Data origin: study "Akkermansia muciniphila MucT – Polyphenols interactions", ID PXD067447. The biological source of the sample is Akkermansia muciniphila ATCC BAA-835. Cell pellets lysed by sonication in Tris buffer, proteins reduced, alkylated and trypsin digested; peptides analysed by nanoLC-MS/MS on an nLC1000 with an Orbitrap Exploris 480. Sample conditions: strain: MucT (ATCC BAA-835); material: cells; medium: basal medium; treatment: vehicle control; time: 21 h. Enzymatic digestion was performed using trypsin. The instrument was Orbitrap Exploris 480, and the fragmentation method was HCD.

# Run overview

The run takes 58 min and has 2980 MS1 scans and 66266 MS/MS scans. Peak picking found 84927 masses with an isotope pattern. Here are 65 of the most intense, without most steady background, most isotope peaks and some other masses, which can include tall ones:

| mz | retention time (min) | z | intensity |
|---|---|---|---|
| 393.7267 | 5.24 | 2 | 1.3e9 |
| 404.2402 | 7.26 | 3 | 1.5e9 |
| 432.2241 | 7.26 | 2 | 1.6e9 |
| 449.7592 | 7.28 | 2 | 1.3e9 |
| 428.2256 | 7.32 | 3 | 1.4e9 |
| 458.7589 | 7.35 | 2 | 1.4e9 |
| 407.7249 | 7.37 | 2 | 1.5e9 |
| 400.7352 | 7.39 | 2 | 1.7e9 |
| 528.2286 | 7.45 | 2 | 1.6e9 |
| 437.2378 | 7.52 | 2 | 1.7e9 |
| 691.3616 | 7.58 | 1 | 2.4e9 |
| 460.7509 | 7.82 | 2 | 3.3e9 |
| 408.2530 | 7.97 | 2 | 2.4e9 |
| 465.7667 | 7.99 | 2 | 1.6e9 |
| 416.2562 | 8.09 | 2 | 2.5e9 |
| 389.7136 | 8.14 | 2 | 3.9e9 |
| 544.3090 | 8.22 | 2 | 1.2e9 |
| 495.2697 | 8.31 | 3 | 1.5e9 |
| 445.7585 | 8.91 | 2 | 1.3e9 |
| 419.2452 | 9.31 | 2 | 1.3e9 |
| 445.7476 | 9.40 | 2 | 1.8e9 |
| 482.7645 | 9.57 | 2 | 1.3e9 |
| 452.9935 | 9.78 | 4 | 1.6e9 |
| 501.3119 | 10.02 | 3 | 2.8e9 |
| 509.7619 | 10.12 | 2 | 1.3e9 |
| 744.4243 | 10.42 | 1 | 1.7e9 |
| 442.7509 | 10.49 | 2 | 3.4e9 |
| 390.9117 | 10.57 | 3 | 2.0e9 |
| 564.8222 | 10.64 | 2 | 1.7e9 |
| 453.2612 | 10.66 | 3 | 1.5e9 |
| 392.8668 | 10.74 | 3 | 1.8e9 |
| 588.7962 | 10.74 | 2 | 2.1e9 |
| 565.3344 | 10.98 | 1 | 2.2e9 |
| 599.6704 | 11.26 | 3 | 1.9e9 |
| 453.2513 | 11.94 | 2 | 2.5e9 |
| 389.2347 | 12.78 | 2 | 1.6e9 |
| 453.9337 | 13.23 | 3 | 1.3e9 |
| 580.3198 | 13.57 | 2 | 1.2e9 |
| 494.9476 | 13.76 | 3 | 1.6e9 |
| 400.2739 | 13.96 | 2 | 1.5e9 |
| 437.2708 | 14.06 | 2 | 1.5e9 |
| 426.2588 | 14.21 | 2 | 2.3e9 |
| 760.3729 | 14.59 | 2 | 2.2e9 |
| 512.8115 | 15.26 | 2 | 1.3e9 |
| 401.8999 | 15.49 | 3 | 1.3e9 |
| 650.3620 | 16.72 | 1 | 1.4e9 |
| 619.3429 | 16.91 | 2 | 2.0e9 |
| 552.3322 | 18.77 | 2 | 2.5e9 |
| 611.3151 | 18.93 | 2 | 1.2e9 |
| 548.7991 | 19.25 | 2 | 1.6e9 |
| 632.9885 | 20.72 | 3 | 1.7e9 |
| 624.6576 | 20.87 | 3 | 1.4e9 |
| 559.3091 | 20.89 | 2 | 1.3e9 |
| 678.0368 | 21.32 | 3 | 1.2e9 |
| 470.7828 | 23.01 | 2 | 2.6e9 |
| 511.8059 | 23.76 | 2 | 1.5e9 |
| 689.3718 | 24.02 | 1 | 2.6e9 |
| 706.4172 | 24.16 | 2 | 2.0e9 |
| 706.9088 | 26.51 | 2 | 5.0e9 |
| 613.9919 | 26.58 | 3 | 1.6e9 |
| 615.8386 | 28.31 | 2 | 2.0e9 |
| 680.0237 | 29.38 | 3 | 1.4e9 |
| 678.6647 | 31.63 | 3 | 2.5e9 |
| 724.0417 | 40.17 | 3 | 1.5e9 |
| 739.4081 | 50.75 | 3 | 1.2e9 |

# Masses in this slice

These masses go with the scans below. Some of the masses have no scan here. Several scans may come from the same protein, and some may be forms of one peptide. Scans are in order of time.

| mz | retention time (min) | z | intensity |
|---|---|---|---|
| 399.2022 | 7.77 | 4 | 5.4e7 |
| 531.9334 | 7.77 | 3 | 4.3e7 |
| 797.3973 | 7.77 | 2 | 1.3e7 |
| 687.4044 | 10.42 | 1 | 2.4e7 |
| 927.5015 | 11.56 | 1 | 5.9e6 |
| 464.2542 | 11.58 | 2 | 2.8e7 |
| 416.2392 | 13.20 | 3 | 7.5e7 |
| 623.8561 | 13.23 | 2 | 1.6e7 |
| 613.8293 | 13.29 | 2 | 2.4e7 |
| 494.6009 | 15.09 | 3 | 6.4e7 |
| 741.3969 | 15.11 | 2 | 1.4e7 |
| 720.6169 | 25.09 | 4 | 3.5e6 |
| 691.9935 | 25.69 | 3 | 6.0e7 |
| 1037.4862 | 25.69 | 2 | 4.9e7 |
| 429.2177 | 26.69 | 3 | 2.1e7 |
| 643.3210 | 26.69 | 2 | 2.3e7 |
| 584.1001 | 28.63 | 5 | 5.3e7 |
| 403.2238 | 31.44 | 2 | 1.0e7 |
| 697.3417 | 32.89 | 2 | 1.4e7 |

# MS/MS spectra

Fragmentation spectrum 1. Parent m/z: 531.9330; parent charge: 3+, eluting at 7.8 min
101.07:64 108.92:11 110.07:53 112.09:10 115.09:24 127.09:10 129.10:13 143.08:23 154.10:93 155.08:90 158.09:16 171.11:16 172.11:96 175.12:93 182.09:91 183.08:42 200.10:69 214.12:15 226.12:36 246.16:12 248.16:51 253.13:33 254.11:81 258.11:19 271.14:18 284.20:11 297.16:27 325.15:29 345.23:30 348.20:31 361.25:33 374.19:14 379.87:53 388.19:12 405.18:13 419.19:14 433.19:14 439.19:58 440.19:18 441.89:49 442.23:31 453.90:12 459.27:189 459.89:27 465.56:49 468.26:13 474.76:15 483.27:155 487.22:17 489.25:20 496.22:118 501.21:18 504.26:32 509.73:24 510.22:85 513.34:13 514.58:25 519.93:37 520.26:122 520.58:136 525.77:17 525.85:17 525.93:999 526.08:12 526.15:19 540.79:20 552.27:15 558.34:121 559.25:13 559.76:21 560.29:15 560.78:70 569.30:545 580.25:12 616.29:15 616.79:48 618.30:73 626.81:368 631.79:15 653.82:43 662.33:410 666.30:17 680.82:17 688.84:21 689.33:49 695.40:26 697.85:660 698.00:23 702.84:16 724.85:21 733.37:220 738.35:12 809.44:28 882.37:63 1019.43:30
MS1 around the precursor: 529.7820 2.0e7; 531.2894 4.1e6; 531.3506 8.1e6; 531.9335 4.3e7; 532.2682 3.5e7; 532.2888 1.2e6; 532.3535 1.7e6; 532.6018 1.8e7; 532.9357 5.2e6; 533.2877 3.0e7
Leading candidate: QAAADGDRNHVNVAR
Conf.: near certain, 99%
From: Tetratricopeptide TPR_2 repeat protein (Amuc_0610, B2UPH0)
Peak annotations: precursor-H2O 3+ (525.93) | y13 2+ (697.85) | y10 2+ (569.30) | y12 2+ (662.33) | y11 2+ (626.81) | y14 2+ (733.37) | y4 (459.27) | y8 2+ (483.27) | y5 (558.34) | b6-H2O (496.22) | a2 (172.11) | y1 (175.12) | b2-H2O (182.09) | b10-NH3 2+ (510.22) | b3-NH3 (254.11) | y11-NH3 2+ (618.30) | y10-NH3 2+ (560.78) | b2 (200.10) | a1 (101.07) | b9-NH3 (882.37) | b5-H2O (439.19) | imm H (110.07) | y13 3+ (465.56) | y13-NH3 2+ (689.33) | y12 3+ (441.89) | y12-NH3 2+ (653.82) | b2-NH3 (183.08) | b3-H2O (253.13) | y6 2+ (348.20) | b10-NH3 (1019.43) | y3 (345.23) | b4-NH3 (325.15) | y7 (809.44) | y6 (695.40) | internal AA-CO (115.09) | b10-H2O 2+ (509.73) | internal AA (143.08) | y13-H2O 2+ (688.84) | y14-NH3 2+ (724.85) | y9 2+ (540.79) | y14 3+ (489.25) | internal AAD (258.11) | b3 (271.14) | b13-NH3 2+ (666.30) | y1-NH3 (158.09) | internal VA (171.11) | y8-NH3 2+ (474.76) | y10-H2O 2+ (560.29) | internal VN (214.12) | y2 (246.16) | imm R-NH3 (112.09)

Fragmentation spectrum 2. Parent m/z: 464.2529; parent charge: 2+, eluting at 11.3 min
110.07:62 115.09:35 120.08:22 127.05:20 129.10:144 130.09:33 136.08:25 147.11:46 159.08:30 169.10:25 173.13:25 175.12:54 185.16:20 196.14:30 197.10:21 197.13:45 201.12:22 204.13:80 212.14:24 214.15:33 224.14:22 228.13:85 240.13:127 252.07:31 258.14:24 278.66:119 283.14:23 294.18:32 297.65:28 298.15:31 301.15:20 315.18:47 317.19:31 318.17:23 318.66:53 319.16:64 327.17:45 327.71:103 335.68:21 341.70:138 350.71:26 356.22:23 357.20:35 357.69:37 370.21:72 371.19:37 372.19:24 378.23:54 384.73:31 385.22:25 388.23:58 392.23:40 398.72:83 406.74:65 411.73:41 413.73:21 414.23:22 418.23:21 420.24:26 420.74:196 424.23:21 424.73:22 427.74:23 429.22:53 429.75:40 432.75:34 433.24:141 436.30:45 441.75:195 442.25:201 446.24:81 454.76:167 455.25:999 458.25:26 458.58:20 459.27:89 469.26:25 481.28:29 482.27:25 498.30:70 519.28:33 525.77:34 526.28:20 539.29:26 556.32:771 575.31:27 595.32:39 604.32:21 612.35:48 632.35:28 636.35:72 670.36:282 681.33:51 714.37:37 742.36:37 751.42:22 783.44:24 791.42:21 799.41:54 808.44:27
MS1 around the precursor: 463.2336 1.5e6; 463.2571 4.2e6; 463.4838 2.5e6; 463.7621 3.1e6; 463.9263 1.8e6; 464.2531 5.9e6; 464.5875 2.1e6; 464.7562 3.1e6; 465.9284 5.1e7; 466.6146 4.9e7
Leading candidate: GSINPAAAAR
Conf.: near certain, 99%
From: Tetratricopeptide TPR_2 repeat protein (Amuc_0610, B2UPH0)
Peak annotations: precursor-H2O 2+ (455.25) | y6 (556.32) | y7 (670.36) | b3-H2O (240.13) | y6 2+ (278.66) | y5 (459.27) | internal IN (228.13) | y4 (388.23) | y1 (175.12) | y7-NH3 2+ (327.17) | y8 2+ (392.23) | y3 (317.19) | y6-NH3 (539.29) | internal SI-CO (173.13) | internal PA (169.10) | b4 (372.19) | b3 (258.14) | y8 (783.44) | internal SI (201.12) | y7 2+ (335.68) | b2-H2O (127.05)

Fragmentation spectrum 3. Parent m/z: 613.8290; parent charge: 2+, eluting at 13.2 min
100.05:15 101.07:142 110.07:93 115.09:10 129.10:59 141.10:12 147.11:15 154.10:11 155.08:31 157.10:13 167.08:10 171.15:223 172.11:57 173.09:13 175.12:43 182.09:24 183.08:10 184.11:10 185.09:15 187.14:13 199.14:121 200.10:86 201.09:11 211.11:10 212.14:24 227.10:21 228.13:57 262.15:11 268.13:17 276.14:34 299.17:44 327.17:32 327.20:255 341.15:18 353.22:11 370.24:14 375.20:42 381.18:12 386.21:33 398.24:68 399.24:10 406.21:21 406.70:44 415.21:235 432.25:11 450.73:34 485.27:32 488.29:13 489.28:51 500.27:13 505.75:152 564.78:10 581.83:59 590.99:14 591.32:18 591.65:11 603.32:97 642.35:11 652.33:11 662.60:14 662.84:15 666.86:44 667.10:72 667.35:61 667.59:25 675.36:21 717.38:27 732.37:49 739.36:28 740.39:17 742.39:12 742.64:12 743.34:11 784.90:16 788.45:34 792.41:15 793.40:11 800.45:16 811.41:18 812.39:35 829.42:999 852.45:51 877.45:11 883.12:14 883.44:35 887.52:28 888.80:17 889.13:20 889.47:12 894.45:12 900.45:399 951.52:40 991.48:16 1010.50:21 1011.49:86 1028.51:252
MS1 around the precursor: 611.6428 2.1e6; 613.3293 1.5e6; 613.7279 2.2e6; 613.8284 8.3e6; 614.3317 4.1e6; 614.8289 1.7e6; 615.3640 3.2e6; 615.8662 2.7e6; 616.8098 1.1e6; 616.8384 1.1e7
Leading candidate: VVQAPENGGLSR
Conf.: near certain, 99%
From: Glycosyl transferase family 2 (Amuc_0754, B2UQ55)
Peak annotations: y8 (829.42) | y9 (900.45) | b3 (327.20) | y10 (1028.51) | y8 2+ (415.21) | a2 (171.15) | y10-H2O 2+ (505.75) | imm Q (101.07) | b2 (199.14) | y6 (603.32) | internal QA (200.10) | y10-NH3 (1011.49) | b4 (398.24) | internal QA-CO (172.11) | internal VQ (228.13) | y5 (489.28) | y7 (732.37) | y8-NH3 2+ (406.70) | internal VQA (299.17) | y1 (175.12) | y8-NH3 (812.39) | y9 2+ (450.73) | y10-H2O (1010.50) | internal PE (227.10) | y8-H2O 2+ (406.21) | internal PEN (341.15) | y8-H2O (811.41) | a4 (370.24) | y4 (432.25) | y2 (262.15)

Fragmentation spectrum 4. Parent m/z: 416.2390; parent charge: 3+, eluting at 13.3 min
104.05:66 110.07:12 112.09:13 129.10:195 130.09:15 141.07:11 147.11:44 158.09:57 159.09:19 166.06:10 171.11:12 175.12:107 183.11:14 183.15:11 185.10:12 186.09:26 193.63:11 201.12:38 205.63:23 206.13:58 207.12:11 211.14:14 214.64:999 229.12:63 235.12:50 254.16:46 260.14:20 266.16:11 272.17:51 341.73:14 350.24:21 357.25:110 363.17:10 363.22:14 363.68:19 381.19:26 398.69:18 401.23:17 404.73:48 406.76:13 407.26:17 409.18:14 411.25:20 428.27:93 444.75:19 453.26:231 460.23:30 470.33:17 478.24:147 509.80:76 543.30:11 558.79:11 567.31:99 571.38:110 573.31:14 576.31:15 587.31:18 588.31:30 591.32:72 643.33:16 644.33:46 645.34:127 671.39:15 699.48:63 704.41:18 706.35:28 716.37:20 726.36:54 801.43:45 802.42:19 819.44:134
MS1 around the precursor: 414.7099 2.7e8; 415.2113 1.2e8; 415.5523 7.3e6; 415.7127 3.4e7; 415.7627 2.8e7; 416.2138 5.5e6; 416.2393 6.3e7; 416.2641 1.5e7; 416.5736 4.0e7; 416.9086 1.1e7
Leading candidate: HPLSREAPLAR
Conf.: very likely, 90%
From: Tetratricopeptide TPR_2 repeat protein (Amuc_0610, B2UPH0)
Peak annotations: y1 (175.12) | b5 (591.32) | y1-NH3 (158.09) | b2 (235.12) | y1-NH3 isotope (159.09) | b5-H2O (573.31) | imm R-NH3 (112.09) | imm H (110.07) | a2 (207.12)
Likely interfering peptide: MKTLPLK, 2+, precursor 415.76. Ions: y1 (147.11) | b2 (260.14) | y3 (357.25) | y4 (470.33) | y5 (571.38) | y6 (699.48)

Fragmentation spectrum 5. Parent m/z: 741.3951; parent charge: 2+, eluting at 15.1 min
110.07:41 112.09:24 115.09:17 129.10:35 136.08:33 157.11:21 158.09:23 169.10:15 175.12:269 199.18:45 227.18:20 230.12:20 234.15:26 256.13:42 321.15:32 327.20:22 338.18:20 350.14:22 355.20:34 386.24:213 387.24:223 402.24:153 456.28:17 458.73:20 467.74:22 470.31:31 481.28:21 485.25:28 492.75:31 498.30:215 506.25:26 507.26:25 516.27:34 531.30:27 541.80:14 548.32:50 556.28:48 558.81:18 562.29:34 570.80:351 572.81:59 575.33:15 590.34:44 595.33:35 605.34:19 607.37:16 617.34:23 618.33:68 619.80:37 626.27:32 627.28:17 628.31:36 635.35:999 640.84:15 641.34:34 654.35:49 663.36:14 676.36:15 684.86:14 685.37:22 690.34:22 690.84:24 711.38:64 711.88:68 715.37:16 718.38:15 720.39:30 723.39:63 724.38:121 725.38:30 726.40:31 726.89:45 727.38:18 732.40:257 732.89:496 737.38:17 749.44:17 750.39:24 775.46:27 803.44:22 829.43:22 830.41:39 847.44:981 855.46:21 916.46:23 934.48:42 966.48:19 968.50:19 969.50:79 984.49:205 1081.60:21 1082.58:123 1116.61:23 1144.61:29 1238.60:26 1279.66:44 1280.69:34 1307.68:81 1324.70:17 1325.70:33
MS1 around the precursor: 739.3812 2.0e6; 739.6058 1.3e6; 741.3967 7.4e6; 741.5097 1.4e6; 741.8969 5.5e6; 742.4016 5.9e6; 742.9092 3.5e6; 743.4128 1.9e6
Leading candidate: LIDRHPDSPLYR
Conf.: near certain, 99%
From: Tetratricopeptide TPR_2 repeat protein (Amuc_0610, B2UPH0)
Peak annotations: b5 (635.35) | b7 (847.44) | precursor-NH3 2+ (732.89) | y9 2+ (570.80) | y1 (175.12) | b6 (732.40) | b4 (498.30) | y8 (984.49) | b11 (1307.68) | b5-NH3 (618.33) | b10 2+ (572.81) | y4 (548.32) | b11 2+ (654.35) | a2 (199.18) | b8 (934.48) | imm H (110.07) | b7-NH3 (830.41) | y10-NH3 2+ (619.80) | y10 2+ (628.31) | b9 2+ (516.27) | y9-NH3 2+ (562.29) | imm Y (136.08) | y2-NH3 (321.15) | a4 (470.31) | y8 2+ (492.75) | b10 (1144.61) | y4-NH3 (531.30) | internal DRHP (506.25) | y10-NH3 (1238.60) | b9-H2O 2+ (507.26) | imm R-NH3 (112.09) | y6 (750.39) | y1-NH3 (158.09) | b5-H2O (617.34) | b8-H2O (916.46) | b8 2+ (467.74) | b7-H2O (829.43) | b4-NH3 (481.28) | y1-H2O (157.11) | b8-H2O 2+ (458.73) | y2 (338.18) | b2 (227.18) | y8-H2O (966.48) | a5 (607.37) | y11 2+ (684.86)

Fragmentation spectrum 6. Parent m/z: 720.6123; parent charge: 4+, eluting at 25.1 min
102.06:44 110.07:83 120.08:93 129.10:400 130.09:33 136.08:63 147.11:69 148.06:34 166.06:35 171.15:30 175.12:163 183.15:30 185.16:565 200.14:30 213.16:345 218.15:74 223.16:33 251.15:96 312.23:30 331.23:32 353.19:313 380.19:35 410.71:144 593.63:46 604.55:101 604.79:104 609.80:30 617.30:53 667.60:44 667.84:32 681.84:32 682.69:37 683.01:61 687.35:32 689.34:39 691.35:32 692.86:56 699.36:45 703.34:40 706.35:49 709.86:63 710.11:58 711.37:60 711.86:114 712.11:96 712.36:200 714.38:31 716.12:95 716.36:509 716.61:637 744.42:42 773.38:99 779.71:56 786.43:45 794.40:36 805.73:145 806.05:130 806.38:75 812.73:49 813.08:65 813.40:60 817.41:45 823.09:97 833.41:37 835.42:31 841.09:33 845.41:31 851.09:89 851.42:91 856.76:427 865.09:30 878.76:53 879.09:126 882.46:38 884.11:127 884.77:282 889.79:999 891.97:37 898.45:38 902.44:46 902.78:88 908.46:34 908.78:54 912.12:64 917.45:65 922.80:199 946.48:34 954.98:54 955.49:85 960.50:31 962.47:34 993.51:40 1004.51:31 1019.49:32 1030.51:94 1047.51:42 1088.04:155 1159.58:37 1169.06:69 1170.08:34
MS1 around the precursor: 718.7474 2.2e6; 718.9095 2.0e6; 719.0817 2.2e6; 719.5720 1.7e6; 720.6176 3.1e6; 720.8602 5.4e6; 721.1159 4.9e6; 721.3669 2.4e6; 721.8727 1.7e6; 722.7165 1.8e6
Leading candidate: KVTDMLRQENLYRPAEDDACLSRR
Conf.: very likely, 90%
From: Glycosyl transferase family 2 (Amuc_0754, B2UQ55)
Peak annotations: precursor-NH3 4+ isotope (716.61) | precursor-NH3 4+ (716.36) | y6 2+ (353.19) | y22 3+ (884.77) | y1 (175.12) | b18 2+ (1088.04) | y7 2+ (410.71) | b17 2+ (1030.51) | b23 3+ isotope (902.78) | imm Y (136.08) | y20 3+ (812.73) | b23 3+ (902.44) | y15 3+ (593.63) | imm E (102.06) | b17 3+ (687.35)

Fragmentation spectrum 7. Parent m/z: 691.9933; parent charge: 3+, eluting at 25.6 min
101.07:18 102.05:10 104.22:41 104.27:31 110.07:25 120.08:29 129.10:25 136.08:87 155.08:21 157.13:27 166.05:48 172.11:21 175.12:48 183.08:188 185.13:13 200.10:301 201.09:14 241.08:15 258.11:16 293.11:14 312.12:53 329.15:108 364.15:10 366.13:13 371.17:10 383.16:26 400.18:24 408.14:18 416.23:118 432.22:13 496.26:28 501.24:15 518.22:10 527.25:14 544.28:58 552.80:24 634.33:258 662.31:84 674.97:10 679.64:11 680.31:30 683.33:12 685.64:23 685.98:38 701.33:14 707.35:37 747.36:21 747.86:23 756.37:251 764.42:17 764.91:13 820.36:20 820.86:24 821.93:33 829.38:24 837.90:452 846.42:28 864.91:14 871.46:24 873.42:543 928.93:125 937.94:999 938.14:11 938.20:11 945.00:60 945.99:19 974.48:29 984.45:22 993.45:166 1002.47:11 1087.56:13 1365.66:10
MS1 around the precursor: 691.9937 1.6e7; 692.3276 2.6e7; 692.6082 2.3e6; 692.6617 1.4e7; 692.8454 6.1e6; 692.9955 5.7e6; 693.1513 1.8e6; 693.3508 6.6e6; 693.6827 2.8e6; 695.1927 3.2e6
Leading candidate: AQEAYEDYLQRYPNSAR
Conf.: near certain, 99%
From: Tetratricopeptide TPR_2 repeat protein (Amuc_0610, B2UPH0)
Peak annotations: y15 2+ (937.94) | y14 2+ (873.42) | y13 2+ (837.90) | b2 (200.10) | y10 2+ (634.33) | y12 2+ (756.37) | b2-NH3 (183.08) | y16-NH3 2+ (993.45) | y15-H2O 2+ (928.93) | b3 (329.15) | imm Y (136.08) | y5 (544.28) | b3-NH3 (312.12) | y1 (175.12) | y6 (707.35) | y8-NH3 (974.48) | y7-NH3 (846.42) | y8 2+ (496.26) | b4-NH3 (383.16) | y9 2+ (552.80) | y13-NH3 2+ (829.38) | b4 (400.18) | y12-H2O 2+ isotope (747.86) | y12-H2O 2+ (747.36) | a2 (172.11) | imm Q (101.07) | internal YED (408.14) | internal QE (258.11) | y5-NH3 (527.25) | y14-NH3 2+ (864.91) | internal YE (293.11) | internal EA (201.09) | y7 2+ (432.22) | y9-NH3 (1087.56) | y11-NH3 2+ (683.33) | y11-NH3 (1365.66) | imm E (102.05) | internal EAY (364.15)

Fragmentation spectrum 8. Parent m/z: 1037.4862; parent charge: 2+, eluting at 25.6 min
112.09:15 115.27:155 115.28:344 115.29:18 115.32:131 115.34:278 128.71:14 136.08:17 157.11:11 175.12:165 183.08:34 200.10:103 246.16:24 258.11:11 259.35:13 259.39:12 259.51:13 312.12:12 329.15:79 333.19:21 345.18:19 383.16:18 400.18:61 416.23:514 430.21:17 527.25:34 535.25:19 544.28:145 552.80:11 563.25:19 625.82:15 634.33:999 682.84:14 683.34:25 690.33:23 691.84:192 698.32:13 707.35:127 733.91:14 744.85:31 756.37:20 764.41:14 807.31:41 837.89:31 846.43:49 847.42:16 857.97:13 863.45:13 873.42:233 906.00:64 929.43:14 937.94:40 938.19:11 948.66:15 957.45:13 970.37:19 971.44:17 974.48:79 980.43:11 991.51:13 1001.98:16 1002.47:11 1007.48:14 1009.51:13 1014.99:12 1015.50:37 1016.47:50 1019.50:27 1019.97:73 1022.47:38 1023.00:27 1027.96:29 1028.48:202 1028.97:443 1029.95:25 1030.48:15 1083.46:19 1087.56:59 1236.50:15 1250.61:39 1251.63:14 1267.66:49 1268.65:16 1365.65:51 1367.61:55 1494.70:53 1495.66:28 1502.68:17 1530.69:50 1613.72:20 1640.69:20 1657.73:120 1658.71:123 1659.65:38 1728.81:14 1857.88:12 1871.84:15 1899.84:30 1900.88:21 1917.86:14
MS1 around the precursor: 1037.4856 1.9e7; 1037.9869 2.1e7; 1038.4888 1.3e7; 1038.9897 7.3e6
Same neutral mass as scan 7, in a different charge state and at about the same time. Recurring here: scan 7's y5, y6, y9 2+, y10 2+, y12 2+, y13 2+, y14 2+ and y15 2+.
Leading candidate: AQEAYEDYLQRYPNSAR
Conf.: near certain, 99%
From: Tetratricopeptide TPR_2 repeat protein (Amuc_0610, B2UPH0)
Peak annotations: y10 2+ (634.33) | precursor-NH3 2+ (1028.97) | y14 2+ (873.42) | precursor-H2O 2+ (1028.48) | y11 2+ (691.84) | y1 (175.12) | y5 (544.28) | y6 (707.35) | y13-NH3 (1657.73) | b2 (200.10) | y8-NH3 (974.48) | b3 (329.15) | b4 (400.18) | y9-NH3 (1087.56) | b11 (1367.61) | y12-NH3 (1494.70) | y11-NH3 (1365.65) | b12 (1530.69) | y7-NH3 (846.43) | y10 (1267.66) | b7 (807.31) | y15 2+ (937.94) | y10-NH3 (1250.61) | b2-NH3 (183.08) | y5-NH3 (527.25) | y13 2+ (837.89) | b16 (1899.84) | y11-NH3 2+ (683.34) | y2 (246.16) | y6-NH3 (690.33) | y3 (333.19) | y12 2+ (756.37) | b5 (563.25) | b9 (1083.46) | a5 (535.25) | b8 (970.37) | b4-NH3 (383.16) | a12 (1502.68) | y4-NH3 (430.21) | imm Y (136.08) | y16 2+ (1001.98) | imm R-NH3 (112.09) | y10-NH3 2+ (625.82) | y11-H2O 2+ (682.84) | y14-NH3 (1728.81) | y15-NH3 2+ (929.43) | y7 (863.45) | y8 (991.51) | b3-NH3 (312.12) | internal QE (258.11) | y1-H2O (157.11) | y9 2+ (552.80)

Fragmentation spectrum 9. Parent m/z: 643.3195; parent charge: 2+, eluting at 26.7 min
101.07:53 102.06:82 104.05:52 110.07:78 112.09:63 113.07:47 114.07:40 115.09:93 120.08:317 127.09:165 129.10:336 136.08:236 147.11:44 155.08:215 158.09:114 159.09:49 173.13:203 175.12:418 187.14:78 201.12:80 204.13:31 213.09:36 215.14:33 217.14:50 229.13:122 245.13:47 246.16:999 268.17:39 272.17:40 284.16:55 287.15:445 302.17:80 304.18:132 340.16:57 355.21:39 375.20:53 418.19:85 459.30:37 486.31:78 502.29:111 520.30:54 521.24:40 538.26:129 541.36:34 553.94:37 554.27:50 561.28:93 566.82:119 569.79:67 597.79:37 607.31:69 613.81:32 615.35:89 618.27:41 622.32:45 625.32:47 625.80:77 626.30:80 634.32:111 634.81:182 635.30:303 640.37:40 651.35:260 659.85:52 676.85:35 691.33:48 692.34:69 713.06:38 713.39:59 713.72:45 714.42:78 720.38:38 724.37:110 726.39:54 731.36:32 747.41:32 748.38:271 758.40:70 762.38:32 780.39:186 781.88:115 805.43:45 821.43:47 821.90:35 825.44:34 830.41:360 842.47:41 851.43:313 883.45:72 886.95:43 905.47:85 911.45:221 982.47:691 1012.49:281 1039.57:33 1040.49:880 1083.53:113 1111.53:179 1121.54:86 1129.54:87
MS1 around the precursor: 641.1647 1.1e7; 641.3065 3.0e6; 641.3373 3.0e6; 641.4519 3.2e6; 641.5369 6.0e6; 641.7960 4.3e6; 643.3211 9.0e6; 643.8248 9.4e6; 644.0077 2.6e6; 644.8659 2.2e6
Leading candidate: FRMAELYEAR
Conf.: very likely, 90%
From: Tetratricopeptide TPR_2 repeat protein (Amuc_0610, B2UPH0)
Peak annotations: y2 (246.16) | b8 (1040.49) | y8 (982.47) | b2-NH3 (287.15) | y1 (175.12) | imm F (120.08) | y7 (851.43) | b5 (635.30) | a8 (1012.49) | b6 (748.38) | y5 (651.35) | imm Y (136.08) | b7 (911.45) | y6 (780.39) | precursor-NH3 2+ (634.81) | b9 (1111.53) | b2 (304.18) | y4 (538.26) | y2-NH3 (229.13) | y1-NH3 (158.09) | a9 (1083.53) | precursor-H2O 2+ (634.32) | y9-NH3 2+ (561.28) | y9-NH3 (1121.54) | b3-NH3 (418.19) | imm E (102.06) | a7 (883.45) | a5 (607.31) | y9 2+ (569.79) | imm R-NH3 (112.09) | y3 (375.20) | imm M (104.05) | b5-NH3 (618.27) | y4-NH3 (521.24) | a6 (720.38) | y6-H2O (762.38) | b6-NH3 (731.36)

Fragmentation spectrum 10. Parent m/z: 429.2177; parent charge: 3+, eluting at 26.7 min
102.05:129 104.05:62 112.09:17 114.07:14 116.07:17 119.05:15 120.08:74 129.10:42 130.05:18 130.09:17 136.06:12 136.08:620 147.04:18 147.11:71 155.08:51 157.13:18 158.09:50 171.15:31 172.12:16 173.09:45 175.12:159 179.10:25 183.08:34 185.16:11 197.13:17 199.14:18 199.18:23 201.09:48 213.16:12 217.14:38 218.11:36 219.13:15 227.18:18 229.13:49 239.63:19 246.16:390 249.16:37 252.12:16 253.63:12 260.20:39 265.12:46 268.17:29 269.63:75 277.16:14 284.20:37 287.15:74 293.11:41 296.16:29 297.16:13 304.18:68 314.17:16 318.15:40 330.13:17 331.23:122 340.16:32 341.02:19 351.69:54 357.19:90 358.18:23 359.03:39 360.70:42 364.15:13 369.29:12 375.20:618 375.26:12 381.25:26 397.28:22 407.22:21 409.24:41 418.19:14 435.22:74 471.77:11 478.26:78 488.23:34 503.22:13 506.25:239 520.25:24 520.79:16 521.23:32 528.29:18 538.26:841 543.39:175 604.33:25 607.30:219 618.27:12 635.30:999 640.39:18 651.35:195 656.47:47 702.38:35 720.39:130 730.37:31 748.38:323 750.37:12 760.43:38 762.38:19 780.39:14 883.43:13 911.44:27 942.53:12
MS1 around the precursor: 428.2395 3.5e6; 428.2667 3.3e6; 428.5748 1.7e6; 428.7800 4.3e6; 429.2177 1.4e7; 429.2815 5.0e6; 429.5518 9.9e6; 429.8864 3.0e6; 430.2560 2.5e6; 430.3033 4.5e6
Same neutral mass as scan 9, at another charge and at about the same time. The peaks in common include that scan's b6, b7, y1, y2, y3, y4, y5 and y6.
Leading candidate: FRMAELYEAR
Conf.: near certain, 99%
From: Tetratricopeptide TPR_2 repeat protein (Amuc_0610, B2UPH0)
Peak annotations: b5 (635.30) | y4 (538.26) | imm Y (136.08) | y3 (375.20) | y2 (246.16) | b6 (748.38) | b4 (506.25) | a5 (607.30) | y5 (651.35) | y1 (175.12) | a6 (720.39) | imm E (102.05) | y3-H2O (357.19) | a4 (478.26) | y4 2+ (269.63) | imm F (120.08) | b2-NH3 (287.15) | b3 (435.22) | imm M (104.05) | y1-NH3 (158.09) | y2-NH3 (229.13) | internal YE-CO (265.12) | internal YE (293.11) | b5 2+ (318.15) | internal LY-CO (249.16) | b3 2+ (218.11) | internal RMAE (488.23) | y4-NH3 (521.23) | b6-H2O (730.37) | b7 (911.44) | y3-H2O 2+ (179.10) | y3-NH3 (358.18) | a3 (407.22) | y6-H2O (762.38) | imm R-NH3 (112.09) | y6 (780.39) | b3-NH3 (418.19) | internal LY (277.16) | internal YEA (364.15) | b4 2+ (253.63) | b5-NH3 (618.27)
Likely interfering peptide: EAILVAIK, 2+, precursor 428.78. Ions: y1 (147.11) | b2 (201.09) | y2 (260.20) | b3 (314.17) | y3 (331.23) | y5 (543.39) | y6 (656.47)

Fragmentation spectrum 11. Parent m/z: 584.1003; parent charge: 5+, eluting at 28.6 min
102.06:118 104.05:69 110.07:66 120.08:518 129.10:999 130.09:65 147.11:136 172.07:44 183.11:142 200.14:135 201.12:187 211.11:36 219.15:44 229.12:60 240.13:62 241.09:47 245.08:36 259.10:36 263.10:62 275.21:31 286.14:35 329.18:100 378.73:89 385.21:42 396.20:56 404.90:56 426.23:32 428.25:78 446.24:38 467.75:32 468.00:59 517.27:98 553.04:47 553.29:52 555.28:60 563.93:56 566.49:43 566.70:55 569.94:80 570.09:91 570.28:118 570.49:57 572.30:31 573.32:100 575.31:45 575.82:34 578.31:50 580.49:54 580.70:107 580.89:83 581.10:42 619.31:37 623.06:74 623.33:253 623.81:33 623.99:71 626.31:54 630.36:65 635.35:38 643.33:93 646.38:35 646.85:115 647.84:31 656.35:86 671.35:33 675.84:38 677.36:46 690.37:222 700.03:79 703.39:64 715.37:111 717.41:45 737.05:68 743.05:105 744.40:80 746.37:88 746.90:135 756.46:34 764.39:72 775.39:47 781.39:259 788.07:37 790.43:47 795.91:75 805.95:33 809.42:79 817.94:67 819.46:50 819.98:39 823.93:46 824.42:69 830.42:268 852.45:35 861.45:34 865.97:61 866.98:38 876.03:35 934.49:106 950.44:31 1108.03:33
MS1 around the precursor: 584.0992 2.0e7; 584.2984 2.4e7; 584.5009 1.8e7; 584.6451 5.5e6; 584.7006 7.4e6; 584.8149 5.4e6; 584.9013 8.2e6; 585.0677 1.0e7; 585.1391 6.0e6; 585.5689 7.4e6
Leading candidate: KEPAEAFDQYQKLIDRHPDSPLYR
Conf.: toss-up, 60%
From: Tetratricopeptide TPR_2 repeat protein (Amuc_0610, B2UPH0), if the peptide is right
Peak annotations: imm F (120.08) | imm E (102.06) | y17 3+ (715.37) | y18 3+ (764.39) | imm H (110.07) | b2-H2O (240.13) | b5 (555.28) | precursor-H2O 5+ (580.49) | b6 (626.31) | y5 (635.35) | y10-H2O 2+ (619.31) | y19 3+ (788.07) | b4 (426.23)

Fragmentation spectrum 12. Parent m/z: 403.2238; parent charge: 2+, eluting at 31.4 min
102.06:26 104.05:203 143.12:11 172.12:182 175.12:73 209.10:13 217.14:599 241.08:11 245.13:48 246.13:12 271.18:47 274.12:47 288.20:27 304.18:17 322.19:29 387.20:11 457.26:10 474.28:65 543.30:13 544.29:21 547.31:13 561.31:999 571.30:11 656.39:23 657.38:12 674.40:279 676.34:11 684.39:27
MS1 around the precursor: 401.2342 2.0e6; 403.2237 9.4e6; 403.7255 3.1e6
Leading candidate: MLVMGVR
Conf.: toss-up, 45%
From: Glycosyl transferase family 2 (Amuc_0754, B2UQ55), if the peptide is right
Peak annotations: y5 (561.31) | a2 (217.14) | y6 (674.40) | imm M (104.05) | y1 (175.12) | b2 (245.13) | y5-NH3 (544.29) | y6-NH3 (657.38) | internal VMGV (387.20)

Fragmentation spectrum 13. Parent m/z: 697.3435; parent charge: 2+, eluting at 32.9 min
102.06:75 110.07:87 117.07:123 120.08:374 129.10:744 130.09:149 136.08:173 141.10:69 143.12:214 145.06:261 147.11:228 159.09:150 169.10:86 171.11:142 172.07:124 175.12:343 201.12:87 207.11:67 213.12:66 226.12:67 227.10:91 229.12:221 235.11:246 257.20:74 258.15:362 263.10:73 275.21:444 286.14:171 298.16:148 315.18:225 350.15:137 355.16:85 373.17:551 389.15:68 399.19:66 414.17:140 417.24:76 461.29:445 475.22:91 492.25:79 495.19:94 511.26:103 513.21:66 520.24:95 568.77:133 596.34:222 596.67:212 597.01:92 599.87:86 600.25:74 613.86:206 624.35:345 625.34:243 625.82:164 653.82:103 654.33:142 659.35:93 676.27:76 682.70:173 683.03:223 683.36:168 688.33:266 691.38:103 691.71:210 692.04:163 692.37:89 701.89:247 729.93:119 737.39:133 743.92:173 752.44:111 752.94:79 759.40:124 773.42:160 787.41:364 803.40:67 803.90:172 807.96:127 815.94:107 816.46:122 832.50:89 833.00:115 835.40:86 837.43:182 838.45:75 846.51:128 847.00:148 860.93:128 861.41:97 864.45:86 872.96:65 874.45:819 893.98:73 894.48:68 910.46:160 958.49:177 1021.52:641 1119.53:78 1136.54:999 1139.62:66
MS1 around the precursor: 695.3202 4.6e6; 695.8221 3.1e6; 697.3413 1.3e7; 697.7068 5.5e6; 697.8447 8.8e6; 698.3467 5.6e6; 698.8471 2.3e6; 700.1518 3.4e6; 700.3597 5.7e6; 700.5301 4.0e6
Leading candidate: SGLDFSYYWKK
Conf.: near certain, 99%
From: Glycosyl transferase family 2 (Amuc_0754, B2UQ55)
Peak annotations: y8 (1136.54) | y6 (874.45) | y1-H2O (129.10) | y7 (1021.52) | b4 (373.17) | y3 (461.29) | y2 (275.21) | imm F (120.08) | y5 (787.41) | b3 (258.15) | y4 (624.35) | precursor-H2O 2+ (688.33) | b2 (145.06) | internal FS (235.11) | y1 (147.11) | internal WK (315.18) | internal LD (229.12) | internal GL-CO (143.12) | imm Y (136.08) | internal GLD (286.14) | imm W (159.09) | y1-NH3 (130.09) | internal GL (171.11) | internal SYY (414.17) | y8 2+ (568.77) | a2 (117.07) | y10 2+ (653.82) | y7 2+ (511.26) | b5 (520.24) | internal LD-CO (201.12) | b4-H2O (355.16) | a5 (492.25) | y2-H2O (257.20) | internal SYYW (600.25) | internal DF (263.10) | internal FS-CO (207.11)

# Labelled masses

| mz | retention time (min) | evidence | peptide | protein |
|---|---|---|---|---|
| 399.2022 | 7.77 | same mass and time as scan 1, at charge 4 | QAAADGDRNHVNVAR | Tetratricopeptide TPR_2 repeat protein (B2UPH0) |
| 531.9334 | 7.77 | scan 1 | QAAADGDRNHVNVAR | Tetratricopeptide TPR_2 repeat protein (B2UPH0) |
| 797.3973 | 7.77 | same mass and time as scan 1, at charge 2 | QAAADGDRNHVNVAR | Tetratricopeptide TPR_2 repeat protein (B2UPH0) |
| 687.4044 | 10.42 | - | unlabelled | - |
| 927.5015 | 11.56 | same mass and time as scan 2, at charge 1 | GSINPAAAAR | Tetratricopeptide TPR_2 repeat protein (B2UPH0) |
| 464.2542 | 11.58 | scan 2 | GSINPAAAAR | Tetratricopeptide TPR_2 repeat protein (B2UPH0) |
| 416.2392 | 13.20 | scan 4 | HPLSREAPLAR | Tetratricopeptide TPR_2 repeat protein (B2UPH0) |
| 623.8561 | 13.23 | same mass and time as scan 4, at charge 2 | HPLSREAPLAR | Tetratricopeptide TPR_2 repeat protein (B2UPH0) |
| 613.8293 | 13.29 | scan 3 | VVQAPENGGLSR | Glycosyl transferase family 2 (B2UQ55) |
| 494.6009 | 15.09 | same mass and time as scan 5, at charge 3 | LIDRHPDSPLYR | Tetratricopeptide TPR_2 repeat protein (B2UPH0) |
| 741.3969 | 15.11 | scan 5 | LIDRHPDSPLYR | Tetratricopeptide TPR_2 repeat protein (B2UPH0) |
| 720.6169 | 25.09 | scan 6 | KVTDMLRQENLYRPAEDDACLSRR | Glycosyl transferase family 2 (B2UQ55) |
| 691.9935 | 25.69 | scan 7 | AQEAYEDYLQRYPNSAR | Tetratricopeptide TPR_2 repeat protein (B2UPH0) |
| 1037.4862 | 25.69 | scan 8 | AQEAYEDYLQRYPNSAR | Tetratricopeptide TPR_2 repeat protein (B2UPH0) |
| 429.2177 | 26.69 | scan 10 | FRMAELYEAR | Tetratricopeptide TPR_2 repeat protein (B2UPH0) |
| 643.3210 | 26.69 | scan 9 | FRMAELYEAR | Tetratricopeptide TPR_2 repeat protein (B2UPH0) |
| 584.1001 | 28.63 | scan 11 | KEPAEAFDQYQKLIDRHPDSPLYR (uncertain) | Tetratricopeptide TPR_2 repeat protein (B2UPH0), if the peptide is right |
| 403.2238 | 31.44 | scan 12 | MLVMGVR (only a guess) | Glycosyl transferase family 2 (B2UQ55), if the peptide is right |
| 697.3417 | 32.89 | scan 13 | SGLDFSYYWKK | Glycosyl transferase family 2 (B2UQ55) |

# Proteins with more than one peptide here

- Scans 1, 2, 4, 5, 7, 8, 9 and 10: 6 peptides of Tetratricopeptide TPR_2 repeat protein (Amuc_0610, B2UPH0). These scans cover residues 70-90, 103-114, 216-247 and 294-303 of its 316 residues. Scan 11 may belong here too.
- Scans 3, 6 and 13: 3 peptides of Glycosyl transferase family 2 (Amuc_0754, B2UQ55). These scans cover residues 64-75, 284-307 and 320-330 of its 341 residues. Scan 12 may belong here too.